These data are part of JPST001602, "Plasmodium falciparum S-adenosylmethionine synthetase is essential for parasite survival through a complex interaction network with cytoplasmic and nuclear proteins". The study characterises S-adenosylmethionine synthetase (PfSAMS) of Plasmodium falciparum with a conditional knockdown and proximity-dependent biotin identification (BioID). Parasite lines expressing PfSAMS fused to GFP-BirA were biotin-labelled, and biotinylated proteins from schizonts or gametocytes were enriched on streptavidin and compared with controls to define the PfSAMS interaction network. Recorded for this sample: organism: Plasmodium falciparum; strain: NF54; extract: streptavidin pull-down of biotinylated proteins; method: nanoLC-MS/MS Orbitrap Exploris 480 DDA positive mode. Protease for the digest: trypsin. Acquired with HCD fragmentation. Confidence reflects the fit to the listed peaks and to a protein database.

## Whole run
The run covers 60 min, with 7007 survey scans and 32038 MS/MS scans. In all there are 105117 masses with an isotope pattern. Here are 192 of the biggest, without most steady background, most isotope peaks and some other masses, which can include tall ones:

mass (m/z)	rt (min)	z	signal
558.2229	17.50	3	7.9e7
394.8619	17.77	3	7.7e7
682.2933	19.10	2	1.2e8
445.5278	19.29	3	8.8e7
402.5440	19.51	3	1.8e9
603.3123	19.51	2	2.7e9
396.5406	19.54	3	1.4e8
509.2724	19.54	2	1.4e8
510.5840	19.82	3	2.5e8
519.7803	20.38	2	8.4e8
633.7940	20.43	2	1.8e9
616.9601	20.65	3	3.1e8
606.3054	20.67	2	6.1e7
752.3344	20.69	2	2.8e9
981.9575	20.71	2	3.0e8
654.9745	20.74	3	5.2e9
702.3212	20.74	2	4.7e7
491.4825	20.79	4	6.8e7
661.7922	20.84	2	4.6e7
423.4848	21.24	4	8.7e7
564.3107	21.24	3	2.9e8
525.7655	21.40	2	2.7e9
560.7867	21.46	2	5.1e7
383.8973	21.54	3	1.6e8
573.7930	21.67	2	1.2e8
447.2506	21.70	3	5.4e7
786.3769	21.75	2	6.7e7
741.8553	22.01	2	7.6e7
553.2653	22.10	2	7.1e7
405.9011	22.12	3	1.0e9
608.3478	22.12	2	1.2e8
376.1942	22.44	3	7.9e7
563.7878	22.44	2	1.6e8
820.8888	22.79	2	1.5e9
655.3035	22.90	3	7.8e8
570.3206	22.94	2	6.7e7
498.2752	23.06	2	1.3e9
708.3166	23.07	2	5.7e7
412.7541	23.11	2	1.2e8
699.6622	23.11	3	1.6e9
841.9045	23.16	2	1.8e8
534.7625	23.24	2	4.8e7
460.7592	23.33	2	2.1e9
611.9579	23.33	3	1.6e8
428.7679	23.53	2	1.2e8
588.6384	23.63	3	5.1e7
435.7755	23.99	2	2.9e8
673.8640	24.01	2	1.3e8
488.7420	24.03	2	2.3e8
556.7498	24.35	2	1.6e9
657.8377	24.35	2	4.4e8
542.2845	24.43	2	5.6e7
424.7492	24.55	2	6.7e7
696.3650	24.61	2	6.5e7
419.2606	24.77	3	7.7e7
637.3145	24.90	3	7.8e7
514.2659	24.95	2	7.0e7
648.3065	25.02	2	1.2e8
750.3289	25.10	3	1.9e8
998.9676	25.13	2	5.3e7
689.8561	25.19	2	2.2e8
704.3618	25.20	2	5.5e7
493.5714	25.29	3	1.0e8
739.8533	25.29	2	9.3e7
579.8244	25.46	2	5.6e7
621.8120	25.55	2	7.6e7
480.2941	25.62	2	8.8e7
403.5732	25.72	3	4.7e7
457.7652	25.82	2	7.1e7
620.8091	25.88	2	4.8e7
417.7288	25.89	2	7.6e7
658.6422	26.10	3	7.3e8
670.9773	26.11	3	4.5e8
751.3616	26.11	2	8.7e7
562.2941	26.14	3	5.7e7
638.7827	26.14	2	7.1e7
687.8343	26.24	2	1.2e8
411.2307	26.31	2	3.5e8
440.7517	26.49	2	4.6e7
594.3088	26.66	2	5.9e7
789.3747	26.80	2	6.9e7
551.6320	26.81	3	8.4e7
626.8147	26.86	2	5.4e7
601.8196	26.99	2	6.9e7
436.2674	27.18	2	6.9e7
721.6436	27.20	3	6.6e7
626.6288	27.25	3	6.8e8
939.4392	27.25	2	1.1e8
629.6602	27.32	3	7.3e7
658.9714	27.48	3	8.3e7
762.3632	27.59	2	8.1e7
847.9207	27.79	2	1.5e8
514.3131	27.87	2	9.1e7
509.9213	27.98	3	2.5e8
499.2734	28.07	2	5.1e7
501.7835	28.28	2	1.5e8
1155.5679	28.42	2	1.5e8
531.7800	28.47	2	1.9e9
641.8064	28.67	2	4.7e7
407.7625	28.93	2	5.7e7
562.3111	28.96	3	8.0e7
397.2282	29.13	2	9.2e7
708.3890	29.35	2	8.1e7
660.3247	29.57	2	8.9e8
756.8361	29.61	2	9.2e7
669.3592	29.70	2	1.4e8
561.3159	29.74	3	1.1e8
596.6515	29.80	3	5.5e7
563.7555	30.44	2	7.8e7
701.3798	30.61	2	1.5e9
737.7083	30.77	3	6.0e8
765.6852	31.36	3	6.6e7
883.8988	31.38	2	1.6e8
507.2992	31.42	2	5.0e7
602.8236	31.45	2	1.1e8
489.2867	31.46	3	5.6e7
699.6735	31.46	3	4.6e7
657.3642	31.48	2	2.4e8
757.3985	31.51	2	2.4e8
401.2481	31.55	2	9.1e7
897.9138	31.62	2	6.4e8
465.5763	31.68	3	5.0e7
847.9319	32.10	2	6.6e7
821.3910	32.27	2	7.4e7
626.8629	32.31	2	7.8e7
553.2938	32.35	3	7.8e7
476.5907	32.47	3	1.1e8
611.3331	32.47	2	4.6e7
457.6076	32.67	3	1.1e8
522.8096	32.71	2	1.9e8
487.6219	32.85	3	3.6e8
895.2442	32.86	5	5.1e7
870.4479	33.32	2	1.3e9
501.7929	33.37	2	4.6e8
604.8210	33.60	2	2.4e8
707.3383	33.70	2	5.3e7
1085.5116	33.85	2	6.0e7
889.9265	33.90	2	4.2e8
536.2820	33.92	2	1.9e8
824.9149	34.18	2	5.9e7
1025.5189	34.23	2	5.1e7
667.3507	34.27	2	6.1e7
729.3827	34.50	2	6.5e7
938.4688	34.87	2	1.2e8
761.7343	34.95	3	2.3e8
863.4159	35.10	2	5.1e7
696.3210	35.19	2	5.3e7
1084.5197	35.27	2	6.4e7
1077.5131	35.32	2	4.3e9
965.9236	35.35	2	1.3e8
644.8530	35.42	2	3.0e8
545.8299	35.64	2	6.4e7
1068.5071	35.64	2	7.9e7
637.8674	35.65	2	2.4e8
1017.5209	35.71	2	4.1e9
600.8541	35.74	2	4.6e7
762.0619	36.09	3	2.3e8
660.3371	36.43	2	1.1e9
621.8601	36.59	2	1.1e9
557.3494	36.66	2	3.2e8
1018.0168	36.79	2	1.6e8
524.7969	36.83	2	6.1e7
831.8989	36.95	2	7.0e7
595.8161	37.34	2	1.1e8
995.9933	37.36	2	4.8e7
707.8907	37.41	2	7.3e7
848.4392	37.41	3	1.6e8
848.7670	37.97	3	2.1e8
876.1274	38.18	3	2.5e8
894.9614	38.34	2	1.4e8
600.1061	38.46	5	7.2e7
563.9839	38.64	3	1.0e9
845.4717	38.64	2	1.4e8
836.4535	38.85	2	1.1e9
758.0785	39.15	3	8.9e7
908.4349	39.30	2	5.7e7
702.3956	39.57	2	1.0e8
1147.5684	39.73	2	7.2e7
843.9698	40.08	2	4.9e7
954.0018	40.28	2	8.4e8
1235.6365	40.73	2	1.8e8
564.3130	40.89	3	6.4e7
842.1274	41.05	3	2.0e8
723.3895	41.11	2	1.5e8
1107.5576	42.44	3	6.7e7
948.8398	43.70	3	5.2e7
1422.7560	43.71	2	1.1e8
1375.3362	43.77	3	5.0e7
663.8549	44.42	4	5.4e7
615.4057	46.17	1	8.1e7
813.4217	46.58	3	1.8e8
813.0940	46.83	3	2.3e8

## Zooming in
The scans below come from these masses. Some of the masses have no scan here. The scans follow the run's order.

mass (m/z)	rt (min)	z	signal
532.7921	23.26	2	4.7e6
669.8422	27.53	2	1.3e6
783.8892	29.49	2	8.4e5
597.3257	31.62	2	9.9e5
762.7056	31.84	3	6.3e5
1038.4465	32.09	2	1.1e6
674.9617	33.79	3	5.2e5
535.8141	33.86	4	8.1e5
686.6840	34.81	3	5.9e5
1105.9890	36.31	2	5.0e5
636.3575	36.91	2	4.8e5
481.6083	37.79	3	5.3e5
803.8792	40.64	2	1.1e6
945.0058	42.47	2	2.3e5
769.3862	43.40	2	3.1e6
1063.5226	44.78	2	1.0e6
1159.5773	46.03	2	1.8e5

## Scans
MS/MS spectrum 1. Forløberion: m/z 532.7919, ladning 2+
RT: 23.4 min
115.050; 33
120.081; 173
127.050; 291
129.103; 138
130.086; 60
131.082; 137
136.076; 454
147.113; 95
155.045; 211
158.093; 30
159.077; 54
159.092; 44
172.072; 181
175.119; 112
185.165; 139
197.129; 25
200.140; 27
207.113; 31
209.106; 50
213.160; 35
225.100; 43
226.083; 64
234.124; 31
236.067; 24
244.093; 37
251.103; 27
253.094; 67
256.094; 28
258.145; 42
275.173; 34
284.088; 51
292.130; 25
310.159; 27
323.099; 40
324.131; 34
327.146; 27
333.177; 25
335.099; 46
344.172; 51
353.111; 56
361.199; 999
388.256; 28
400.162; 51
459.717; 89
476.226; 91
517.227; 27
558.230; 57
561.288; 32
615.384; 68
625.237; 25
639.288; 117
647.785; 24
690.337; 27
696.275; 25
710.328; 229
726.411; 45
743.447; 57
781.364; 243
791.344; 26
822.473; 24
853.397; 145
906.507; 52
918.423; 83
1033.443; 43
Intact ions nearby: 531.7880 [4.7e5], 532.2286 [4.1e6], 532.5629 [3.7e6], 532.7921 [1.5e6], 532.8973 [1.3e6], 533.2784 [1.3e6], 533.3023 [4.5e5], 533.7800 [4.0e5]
Fragment annotation: y1 +K (147.113); y2 +Q (275.173); y3 +L (388.256); y5 +NL (615.384); y6 +Q (743.447); y7 +Y (906.507); b2 +SA (159.077); y1-H2O (129.103); y1-NH3 (130.086); y2-NH3 (258.145); y6-NH3 (726.411); a2 (131.082); imm Y (136.076)
Candidate: SAYQNLLQK, probability 99%
Another precursor seems to contribute: GNENFDHAAYDWR (3+), giving b2 (172.072); y1 (175.119); y2 (361.199); y3 (476.226); y4 (639.288); y5 (710.328); y6 (781.364); y7 (918.423)

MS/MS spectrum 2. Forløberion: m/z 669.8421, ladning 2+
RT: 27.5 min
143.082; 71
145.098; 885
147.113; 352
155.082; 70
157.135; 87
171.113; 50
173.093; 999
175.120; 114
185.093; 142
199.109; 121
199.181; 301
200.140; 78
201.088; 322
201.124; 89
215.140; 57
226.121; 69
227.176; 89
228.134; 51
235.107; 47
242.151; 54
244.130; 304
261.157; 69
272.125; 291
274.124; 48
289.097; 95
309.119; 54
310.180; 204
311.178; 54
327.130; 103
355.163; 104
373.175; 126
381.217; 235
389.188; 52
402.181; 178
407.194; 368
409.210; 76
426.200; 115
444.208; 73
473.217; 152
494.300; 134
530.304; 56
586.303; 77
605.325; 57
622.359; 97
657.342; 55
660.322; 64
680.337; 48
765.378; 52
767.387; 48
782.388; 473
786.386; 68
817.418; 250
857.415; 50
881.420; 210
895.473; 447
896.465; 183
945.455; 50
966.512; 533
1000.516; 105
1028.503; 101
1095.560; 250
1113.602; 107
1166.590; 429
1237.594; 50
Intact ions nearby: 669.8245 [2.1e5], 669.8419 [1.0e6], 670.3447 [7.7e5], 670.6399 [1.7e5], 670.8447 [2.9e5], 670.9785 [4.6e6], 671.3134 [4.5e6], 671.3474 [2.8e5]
Fragment annotation: y1 +K (147.113); y2 +Y (310.180); y3 +A (381.217); y4 +L (494.300); y5 +Q (622.359); y6 +C(cam) (782.388); y7 +L (895.473); y8 +A (966.512); y9 +E (1095.560); y10 +A (1166.590); b2 +TA (173.093); b3 +A (244.130); b4 +E (373.175); b5 +A (444.208); y5-NH3 (605.325); b2-H2O (155.082); b3-H2O (226.121); b4-H2O (355.163); b5-H2O (426.200); a2 (145.098); internal AA (143.082); internal AE (201.088); internal AY (235.107); internal QL (242.151); internal AAE (272.125); internal LC(cam) (274.124); internal C(cam)Q (289.097); internal LC(cam)Q (402.181); internal ALC(cam)Q (473.217)
Candidate: TAAEALC(cam)QLAYK, probability 99%

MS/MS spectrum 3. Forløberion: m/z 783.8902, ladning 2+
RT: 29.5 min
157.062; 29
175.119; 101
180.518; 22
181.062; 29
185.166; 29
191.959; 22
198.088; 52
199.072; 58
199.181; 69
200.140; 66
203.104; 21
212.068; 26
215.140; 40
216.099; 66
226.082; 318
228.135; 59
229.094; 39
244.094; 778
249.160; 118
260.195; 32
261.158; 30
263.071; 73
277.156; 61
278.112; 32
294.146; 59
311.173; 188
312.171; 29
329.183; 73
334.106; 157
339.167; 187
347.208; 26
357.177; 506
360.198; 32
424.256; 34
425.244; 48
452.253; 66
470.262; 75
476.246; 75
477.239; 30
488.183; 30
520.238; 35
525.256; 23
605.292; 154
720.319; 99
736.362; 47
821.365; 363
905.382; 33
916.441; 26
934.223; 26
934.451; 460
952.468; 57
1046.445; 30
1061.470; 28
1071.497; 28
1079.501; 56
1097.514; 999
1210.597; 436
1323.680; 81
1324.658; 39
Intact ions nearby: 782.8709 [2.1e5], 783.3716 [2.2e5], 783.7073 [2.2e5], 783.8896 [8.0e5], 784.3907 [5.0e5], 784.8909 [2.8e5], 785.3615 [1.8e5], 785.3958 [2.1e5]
Fragment annotation: y1 +R (175.119); y3 +AT (347.208); y4 +E (476.246); y5 +E (605.292); y6 +D (720.319); y7 +T (821.365); y8 +L (934.451); y9 +Y (1097.514); y10 +I (1210.597); y11 +I (1323.680); b2 +EN (244.094); b3 +I (357.177); b4 +I (470.262); y8-H2O (916.441); y9-H2O (1079.501); b2-H2O (226.082); b3-H2O (339.167); b4-H2O (452.253); a2 (216.099); a3 (329.183); internal NI-CO (200.140); internal LT (215.140); internal NI (228.135); internal IY-CO (249.160); internal IY (277.156)
Candidate: ENIIYLTDEEATR, probability 99%

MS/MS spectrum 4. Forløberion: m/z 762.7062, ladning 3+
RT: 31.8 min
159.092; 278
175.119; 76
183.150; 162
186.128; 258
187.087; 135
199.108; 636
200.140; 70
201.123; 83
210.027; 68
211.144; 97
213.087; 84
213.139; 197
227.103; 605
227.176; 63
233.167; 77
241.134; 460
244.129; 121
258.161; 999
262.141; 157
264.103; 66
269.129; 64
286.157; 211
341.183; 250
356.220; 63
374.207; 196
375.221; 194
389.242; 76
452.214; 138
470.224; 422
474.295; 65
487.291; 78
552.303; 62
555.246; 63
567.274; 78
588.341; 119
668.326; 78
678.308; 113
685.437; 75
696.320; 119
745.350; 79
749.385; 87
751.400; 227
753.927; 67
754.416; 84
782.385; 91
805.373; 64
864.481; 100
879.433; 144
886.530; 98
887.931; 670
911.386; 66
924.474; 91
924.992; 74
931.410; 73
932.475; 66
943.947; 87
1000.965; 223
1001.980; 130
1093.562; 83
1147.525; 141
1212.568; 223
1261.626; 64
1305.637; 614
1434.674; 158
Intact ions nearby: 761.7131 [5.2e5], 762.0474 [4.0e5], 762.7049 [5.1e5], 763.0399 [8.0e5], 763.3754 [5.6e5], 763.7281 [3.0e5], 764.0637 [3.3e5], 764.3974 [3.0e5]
Fragment annotation: y2 +DK (262.141); y3 +L (375.221); y4 +V (474.295); y5 +N (588.341); y6 +Y (751.400); y7 +I (864.481); y9 +ND (1093.562); y11 +PD (1305.637); y12 +E (1434.674); y15++ +PDK (887.931); y17++ +PE (1000.965); b2 +WV (286.157); y2-H2O (244.129); y16-NH3++ (943.947); a2 (258.161); internal PDK (341.183); internal EPDK (470.224); internal PDNDI (555.246); internal PEPDKE (696.320); imm W (159.092)
Candidate: WVPEPDKEPDNDIYNVLDK, probability 99%

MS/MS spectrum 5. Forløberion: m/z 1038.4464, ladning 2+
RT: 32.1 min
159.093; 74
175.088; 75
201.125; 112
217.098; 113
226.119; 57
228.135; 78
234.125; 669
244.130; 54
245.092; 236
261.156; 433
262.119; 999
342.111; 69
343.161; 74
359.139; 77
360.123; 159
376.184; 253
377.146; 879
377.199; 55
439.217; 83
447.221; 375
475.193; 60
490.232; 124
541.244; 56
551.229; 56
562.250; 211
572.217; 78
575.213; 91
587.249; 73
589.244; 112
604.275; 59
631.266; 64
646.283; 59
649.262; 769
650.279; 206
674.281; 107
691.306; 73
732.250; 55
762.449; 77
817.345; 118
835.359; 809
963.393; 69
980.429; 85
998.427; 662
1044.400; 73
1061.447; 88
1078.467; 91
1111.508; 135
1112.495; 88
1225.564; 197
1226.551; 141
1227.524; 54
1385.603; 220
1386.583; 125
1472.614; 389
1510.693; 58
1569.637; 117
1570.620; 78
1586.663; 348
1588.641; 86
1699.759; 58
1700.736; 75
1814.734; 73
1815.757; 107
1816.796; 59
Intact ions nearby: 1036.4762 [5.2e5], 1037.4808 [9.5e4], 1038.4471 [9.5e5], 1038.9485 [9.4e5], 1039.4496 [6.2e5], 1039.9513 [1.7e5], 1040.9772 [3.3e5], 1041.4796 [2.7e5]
Fragment annotation: y2 +NK (261.156); y3 +D (376.184); y4 +A (447.221); y5 +D (562.250); y7 +WS (835.359); y8 +Y (998.427); y9 +L (1111.508); y10 +N (1225.564); y12 +SC(cam) (1472.614); y13 +N (1586.663); y14 +L (1699.759); b2 +NF (262.119); b3 +D (377.146); b4 +L (490.232); b5 +N (604.275); b6 +S (691.306); b9 +C(cam)NL (1078.467); b15 (1815.757); y2-NH3 (244.130); y6-H2O (631.266); y7-H2O (817.345); y13-NH3 (1569.637); b2-NH3 (245.092); b3-H2O (359.139); b3-NH3 (360.123); b5-NH3 (587.249); b6-NH3 (674.281); b9-NH3 (1061.447); a2 (234.125); internal LN (228.135); internal DLN (343.161); internal C(cam)NLY (551.229); imm W (159.093)
Candidate: NFDLNSC(cam)NLYWSDADNK, probability 99%

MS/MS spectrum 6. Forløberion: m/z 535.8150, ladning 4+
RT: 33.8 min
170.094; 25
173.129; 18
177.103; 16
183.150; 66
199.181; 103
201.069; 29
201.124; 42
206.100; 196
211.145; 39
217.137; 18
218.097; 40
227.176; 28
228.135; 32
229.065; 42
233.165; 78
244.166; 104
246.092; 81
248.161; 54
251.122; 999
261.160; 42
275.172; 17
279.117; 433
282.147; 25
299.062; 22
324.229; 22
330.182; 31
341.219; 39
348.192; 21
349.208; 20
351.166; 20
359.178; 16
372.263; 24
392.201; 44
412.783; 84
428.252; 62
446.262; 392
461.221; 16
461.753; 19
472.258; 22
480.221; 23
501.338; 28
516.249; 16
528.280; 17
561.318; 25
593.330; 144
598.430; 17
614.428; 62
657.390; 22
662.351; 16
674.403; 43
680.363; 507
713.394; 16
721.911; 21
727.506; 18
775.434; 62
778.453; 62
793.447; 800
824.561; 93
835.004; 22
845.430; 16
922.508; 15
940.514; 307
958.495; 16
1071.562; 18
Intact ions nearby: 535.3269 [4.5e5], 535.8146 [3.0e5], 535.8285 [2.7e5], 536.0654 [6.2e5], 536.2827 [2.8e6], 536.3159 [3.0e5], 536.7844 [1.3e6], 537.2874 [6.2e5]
Fragment annotation: y2 +PK (244.166); y3 +K (372.263); y5 +LI (598.430); y11++ (657.390); y12++ +E (721.911); y13++ +L (778.453); b2 +II (227.176); b3 +N (341.219); b4 +M (472.258); y12-NH3++ (713.394); a2 (199.181)
Candidate: IINMILESEEKEILIKPK, probability 90%
Another precursor seems to contribute: MFLSFPTTK (2+), giving y2 (248.161); b2 (279.117); y3 (349.208); b3 (392.201); y4 (446.262); y5 (593.330); y6 (680.363); y7 (793.447); y8 (940.514)

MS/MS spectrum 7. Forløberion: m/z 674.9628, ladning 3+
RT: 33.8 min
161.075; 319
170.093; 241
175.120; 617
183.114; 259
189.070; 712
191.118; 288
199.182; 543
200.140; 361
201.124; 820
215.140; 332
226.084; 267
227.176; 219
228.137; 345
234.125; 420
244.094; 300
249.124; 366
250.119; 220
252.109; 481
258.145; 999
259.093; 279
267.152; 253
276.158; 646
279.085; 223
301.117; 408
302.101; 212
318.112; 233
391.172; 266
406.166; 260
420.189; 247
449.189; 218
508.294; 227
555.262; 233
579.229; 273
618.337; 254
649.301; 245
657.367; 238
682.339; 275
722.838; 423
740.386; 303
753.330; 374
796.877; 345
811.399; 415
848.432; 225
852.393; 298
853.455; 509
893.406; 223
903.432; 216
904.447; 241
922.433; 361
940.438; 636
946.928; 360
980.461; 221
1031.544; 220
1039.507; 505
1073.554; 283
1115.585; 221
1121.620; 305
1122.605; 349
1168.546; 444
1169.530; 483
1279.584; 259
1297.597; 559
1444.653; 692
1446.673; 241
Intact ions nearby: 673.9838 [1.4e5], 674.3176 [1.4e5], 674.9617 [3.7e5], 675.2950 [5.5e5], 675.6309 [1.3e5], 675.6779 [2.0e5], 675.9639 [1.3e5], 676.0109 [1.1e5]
Fragment annotation: y2 +EK (276.158); y5 +KYD (682.339); y6 +E (811.399); y7 +E (940.438); y8 +V (1039.507); y9 +E (1168.546); y10 +E (1297.597); y10++ (649.301); y11 +F (1444.653); y11++ (722.838); b2 +MG (189.070); b3 +E (318.112); b5 +NF (579.229); y2-H2O (258.145); y7-H2O (922.433); y10-H2O (1279.584); a2 (161.075); internal GEN (301.117); internal FEE (406.166)
Candidate: MGENFFEEVEEKYDEK, probability 99%

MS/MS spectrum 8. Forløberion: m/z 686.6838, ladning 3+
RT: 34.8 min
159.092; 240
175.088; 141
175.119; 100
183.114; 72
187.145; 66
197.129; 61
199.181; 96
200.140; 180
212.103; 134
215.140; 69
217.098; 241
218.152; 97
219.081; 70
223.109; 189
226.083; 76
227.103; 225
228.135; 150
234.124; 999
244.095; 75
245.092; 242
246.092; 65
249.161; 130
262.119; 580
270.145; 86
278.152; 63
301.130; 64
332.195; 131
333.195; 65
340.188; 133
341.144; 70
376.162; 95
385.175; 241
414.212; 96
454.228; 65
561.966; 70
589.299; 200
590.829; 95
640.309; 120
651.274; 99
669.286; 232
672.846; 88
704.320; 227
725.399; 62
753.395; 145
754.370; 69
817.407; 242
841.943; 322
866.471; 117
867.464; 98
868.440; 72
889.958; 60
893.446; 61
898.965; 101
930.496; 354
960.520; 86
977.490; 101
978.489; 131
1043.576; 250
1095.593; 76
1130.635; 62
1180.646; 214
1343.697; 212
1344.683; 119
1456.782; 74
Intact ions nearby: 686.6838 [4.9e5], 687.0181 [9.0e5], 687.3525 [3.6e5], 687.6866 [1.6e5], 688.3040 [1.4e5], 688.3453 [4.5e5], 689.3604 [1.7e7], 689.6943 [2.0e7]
Fragment annotation: y2 +AK (218.152); y3 +N (332.195); y5 +QE (589.299); y6 +D (704.320); y7 +L (817.407); y8 +L (930.496); y9 +L (1043.576); y10 +H (1180.646); y10++ (590.829); y11 +Y (1343.697); y12 +I (1456.782); y14++ +PE (841.943); y15++ +N (898.965); b2 +NF (262.119); b3 +N (376.162); y2-H2O (200.140); y15-H2O++ (889.958); b2-NH3 (245.092); a2 (234.124); internal NP (212.103); internal PE (227.103); internal DQ (244.095); internal YH (301.130); internal PEI (340.188); internal NPE (341.144); internal IYH (414.212); internal NPEI (454.228); internal PEIYH (640.309); internal PEIYHL (753.395)
Candidate: NFNPEIYHLLLDQENAK, probability 99%

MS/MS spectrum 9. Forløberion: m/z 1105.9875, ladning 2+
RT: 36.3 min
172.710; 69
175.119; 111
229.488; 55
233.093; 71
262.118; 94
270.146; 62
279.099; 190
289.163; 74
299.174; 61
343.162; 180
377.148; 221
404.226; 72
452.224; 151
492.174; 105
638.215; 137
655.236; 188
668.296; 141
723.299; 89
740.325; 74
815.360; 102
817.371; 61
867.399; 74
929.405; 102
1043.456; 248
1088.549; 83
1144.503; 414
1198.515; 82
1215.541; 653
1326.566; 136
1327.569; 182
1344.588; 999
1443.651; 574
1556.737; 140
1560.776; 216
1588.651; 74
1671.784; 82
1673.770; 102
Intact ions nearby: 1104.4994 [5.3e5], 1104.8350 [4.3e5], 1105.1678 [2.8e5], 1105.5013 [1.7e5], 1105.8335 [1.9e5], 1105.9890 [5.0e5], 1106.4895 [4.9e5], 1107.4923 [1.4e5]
Fragment annotation: y1 +R (175.119); y2 +N (289.163); y3 +Y (452.224); y5 +SE (668.296); y6 +F (815.360); y7 +N (929.405); y8 +N (1043.456); y9 +T (1144.503); y10 +A (1215.541); y11 +E (1344.588); y12 +V (1443.651); y13 +L (1556.737); y14 +D (1671.784); b2 +YD (279.099); b5 +FND (655.236); b7 +LV (867.399); y10-NH3 (1198.515); y11-H2O (1326.566); y11-NH3 (1327.569); b5-NH3 (638.215); internal FN (262.118); internal NDL (343.162); internal DFN (377.148); internal DFND (492.174)
Candidate: YDFNDLVEATNNFSEYNR, probability 99%

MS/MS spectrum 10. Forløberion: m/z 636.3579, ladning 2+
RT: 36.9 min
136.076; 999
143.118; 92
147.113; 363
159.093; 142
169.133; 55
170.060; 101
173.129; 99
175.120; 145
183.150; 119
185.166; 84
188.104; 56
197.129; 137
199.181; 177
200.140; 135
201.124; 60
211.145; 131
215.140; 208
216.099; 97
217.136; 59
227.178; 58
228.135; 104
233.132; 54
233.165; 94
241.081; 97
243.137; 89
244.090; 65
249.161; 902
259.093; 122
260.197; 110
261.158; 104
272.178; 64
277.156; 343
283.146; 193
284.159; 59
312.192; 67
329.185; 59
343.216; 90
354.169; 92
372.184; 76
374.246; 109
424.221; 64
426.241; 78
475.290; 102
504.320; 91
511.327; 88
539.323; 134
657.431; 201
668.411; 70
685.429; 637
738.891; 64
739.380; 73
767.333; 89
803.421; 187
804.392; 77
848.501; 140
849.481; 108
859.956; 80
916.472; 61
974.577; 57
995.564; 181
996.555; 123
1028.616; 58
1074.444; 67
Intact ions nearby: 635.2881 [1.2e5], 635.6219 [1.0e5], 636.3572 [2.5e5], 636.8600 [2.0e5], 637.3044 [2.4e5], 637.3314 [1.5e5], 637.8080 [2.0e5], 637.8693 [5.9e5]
Fragment annotation: y1 +K (147.113); y2 +I (260.197); y3 +N (374.246); y4 +T (475.290); y6 +PL (685.429); y6++ (343.216); y7 +Y (848.501); y8 +F (995.564); b2 +YI (277.156); b3 +F (424.221); y6-NH3 (668.411); a2 (249.161); internal PL-CO (183.150); internal TN-CO (188.104); internal LT-H2O (197.129); internal NI-CO (200.140); internal PL (211.145); internal LT (215.140); internal TN (216.099); internal NI (228.135); internal IF-CO (233.165); internal IF (261.158); internal PLT (312.192); internal LTN (329.185); internal PLTNI (539.323); imm Y (136.076)
Candidate: YIFYPLTNIK, probability 99%

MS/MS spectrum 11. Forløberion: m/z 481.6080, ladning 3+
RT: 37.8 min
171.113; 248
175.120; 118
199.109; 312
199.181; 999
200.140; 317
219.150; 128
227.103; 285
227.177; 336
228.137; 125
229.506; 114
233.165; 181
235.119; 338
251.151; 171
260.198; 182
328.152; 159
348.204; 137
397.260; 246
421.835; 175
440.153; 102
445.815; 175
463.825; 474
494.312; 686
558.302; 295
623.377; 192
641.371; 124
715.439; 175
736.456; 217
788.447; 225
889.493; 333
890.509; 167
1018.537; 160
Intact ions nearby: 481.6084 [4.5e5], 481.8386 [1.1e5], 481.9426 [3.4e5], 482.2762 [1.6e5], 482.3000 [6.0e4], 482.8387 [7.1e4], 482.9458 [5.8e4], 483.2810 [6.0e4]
Fragment annotation: y2 +LK (260.198); y3 +H (397.260); y4 +P (494.312); y5 +F (641.371); y6 +F (788.447); y7 +T (889.493); y8 +E (1018.537); y9++ +P (558.302); b2 +LI (227.177); a2 (199.181); internal TP-CO (171.113); internal TP (199.109); internal PE (227.103); internal PH (235.119); internal HL (251.151); internal TPE (328.152); internal PHL (348.204)
Candidate: LITPETFFPHLK, probability 99%

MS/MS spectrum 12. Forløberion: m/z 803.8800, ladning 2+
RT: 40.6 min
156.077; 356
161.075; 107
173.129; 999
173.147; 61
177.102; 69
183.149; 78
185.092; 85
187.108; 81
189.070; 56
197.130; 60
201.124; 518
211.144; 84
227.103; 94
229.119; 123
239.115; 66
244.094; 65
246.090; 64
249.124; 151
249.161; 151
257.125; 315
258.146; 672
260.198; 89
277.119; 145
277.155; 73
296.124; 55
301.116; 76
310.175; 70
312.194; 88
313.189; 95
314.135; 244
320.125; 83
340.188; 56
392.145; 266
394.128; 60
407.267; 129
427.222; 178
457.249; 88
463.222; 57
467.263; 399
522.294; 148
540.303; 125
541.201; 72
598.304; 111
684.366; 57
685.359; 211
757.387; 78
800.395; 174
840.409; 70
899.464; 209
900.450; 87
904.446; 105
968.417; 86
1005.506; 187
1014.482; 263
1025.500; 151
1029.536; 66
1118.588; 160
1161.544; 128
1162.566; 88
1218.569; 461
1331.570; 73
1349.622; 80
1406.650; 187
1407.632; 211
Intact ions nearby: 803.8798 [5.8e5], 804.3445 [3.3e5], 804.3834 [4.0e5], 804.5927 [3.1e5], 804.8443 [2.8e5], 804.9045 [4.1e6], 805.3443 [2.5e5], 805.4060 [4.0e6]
Fragment annotation: no ion series assigned
Candidate: unidentified

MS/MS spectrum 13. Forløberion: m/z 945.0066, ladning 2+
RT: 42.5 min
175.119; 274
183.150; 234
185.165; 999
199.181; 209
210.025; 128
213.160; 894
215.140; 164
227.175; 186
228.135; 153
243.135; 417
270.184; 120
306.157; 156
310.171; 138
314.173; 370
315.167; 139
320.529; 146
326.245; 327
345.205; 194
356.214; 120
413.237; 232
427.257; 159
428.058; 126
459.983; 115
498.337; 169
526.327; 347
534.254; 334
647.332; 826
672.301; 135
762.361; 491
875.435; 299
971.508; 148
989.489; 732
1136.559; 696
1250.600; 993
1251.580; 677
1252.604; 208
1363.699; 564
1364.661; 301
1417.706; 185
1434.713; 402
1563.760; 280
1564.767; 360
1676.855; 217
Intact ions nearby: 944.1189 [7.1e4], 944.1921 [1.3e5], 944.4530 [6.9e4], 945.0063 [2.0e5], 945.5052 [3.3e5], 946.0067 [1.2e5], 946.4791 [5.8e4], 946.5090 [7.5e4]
Fragment annotation: y1 +R (175.119); y2 +M (306.157); y4 +NN (534.254); y5 +I (647.332); y6 +D (762.361); y7 +I (875.435); y8 +N (989.489); y9 +F (1136.559); y10 +N (1250.600); y11 +L (1363.699); y12 +A (1434.713); y13 +E (1563.760); y14 +L (1676.855); b2 +VI (213.160); b3 +L (326.245); b5 +EA (526.327); y12-NH3 (1417.706); a2 (185.165); internal IL-CO (199.181); internal LE-CO (215.140); internal IL (227.175); internal LN (228.135); internal LE (243.135); internal LEA (314.173); internal ILEA (427.257); y13 isotope (1564.767)
Candidate: VILEALNFNIDINNMR, probability 99%

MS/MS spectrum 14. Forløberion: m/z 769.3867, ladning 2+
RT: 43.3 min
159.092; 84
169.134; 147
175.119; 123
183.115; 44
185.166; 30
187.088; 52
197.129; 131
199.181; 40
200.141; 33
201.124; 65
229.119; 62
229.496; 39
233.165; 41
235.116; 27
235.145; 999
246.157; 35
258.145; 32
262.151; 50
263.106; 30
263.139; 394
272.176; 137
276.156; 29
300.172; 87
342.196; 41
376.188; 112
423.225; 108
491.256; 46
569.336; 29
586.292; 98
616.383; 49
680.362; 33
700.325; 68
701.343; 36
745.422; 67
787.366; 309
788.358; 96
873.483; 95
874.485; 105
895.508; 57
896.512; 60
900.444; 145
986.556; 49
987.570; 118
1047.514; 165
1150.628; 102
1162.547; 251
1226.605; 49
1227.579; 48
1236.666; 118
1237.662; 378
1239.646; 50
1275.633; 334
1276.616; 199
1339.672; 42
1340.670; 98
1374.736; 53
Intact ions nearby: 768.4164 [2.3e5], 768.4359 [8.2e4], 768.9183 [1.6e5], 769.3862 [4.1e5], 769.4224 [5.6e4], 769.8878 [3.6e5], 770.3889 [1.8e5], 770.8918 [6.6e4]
Fragment annotation: y2 +EK (276.156); y3 +F (423.225); y4 +Y (586.292); y5 +N (700.325); y6 +S (787.366); y7 +L (900.444); y8 +F (1047.514); y9 +D (1162.547); y10 +L (1275.633); b2 +YV (263.139); b4 +LD (491.256); y2-H2O (258.145); a2 (235.145); internal LS-H2O (183.115); internal LS (201.124); internal LD (229.119); internal LDF (376.188)
Candidate: YVLDFLSNYFEK, probability 99%
Another precursor seems to contribute: LWSYLQELLQSR (2+), giving y1 (175.119); y2 (262.151); b2 (300.172); y5 (616.383); y6 (745.422); y7 (873.483); y10 (1236.666)

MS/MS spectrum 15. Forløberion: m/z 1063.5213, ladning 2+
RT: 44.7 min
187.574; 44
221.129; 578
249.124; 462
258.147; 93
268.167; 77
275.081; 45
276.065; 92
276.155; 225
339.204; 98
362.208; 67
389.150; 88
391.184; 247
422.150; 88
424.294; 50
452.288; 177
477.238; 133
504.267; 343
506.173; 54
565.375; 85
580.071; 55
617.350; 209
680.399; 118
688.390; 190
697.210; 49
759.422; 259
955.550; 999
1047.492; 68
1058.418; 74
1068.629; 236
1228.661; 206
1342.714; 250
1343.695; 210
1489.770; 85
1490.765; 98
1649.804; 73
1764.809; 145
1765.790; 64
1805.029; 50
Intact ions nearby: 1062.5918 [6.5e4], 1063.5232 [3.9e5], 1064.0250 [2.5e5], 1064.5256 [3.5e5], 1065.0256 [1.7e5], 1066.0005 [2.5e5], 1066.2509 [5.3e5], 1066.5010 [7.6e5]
Fragment annotation: y2 +EK (276.155); y3 +D (391.184); y4 +I (504.267); y5 +I (617.350); y6 +A (688.390); y7 +A (759.422); y9 +PV (955.550); y10 +L (1068.629); y11 +C(cam) (1228.661); y12 +N (1342.714); y13 +F (1489.770); y14 +C(cam) (1649.804); y15 +D (1764.809); b2 +TF (249.124); b3 +I (362.208); b4 +D (477.238); b8 (1058.418); y2-H2O (258.147); a2 (221.129); internal PVA (268.167); internal NC(cam) (275.081); internal DC(cam) (276.065); internal PVAA (339.204); internal IDC(cam) (389.150); internal C(cam)FN (422.150); internal PVAAI (452.288); internal PVAAII (565.375); y13 isotope (1490.765)
Candidate: TFIDC(cam)FNC(cam)LPVAAIIDEK, probability 99%

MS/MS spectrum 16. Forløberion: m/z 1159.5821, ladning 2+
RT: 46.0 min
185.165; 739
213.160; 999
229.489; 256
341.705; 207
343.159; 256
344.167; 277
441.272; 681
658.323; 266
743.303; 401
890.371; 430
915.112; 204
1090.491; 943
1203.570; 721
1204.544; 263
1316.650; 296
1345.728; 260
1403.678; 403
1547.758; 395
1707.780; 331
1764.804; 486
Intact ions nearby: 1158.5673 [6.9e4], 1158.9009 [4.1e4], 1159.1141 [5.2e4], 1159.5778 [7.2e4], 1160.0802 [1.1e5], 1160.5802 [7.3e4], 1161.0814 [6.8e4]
Fragment annotation: y6 (743.303); y7 +F (890.371); y9 +SL (1090.491); y10 +I (1203.570); y11 +I (1316.650); y12 +S (1403.678); y14 +GS (1547.758); y15 +C(cam) (1707.780); y16 +G (1764.804); b2 +IV (213.160); b4 +LD (441.272); a2 (185.165)
Candidate: IVLDIGC(cam)GSSIISLFC(cam)SDYAK, probability 99%

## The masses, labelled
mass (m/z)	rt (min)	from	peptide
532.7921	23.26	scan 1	SAYQNLLQK
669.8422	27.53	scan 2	TAAEALC(cam)QLAYK
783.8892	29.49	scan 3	ENIIYLTDEEATR
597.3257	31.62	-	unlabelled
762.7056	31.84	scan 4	WVPEPDKEPDNDIYNVLDK
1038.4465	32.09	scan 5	NFDLNSC(cam)NLYWSDADNK
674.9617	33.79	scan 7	MGENFFEEVEEKYDEK
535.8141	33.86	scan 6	IINMILESEEKEILIKPK
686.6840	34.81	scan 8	NFNPEIYHLLLDQENAK
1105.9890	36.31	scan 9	YDFNDLVEATNNFSEYNR
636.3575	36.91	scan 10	YIFYPLTNIK
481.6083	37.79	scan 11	LITPETFFPHLK
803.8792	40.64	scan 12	unlabelled
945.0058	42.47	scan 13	VILEALNFNIDINNMR
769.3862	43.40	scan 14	YVLDFLSNYFEK
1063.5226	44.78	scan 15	TFIDC(cam)FNC(cam)LPVAAIIDEK
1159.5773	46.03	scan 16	IVLDIGC(cam)GSSIISLFC(cam)SDYAK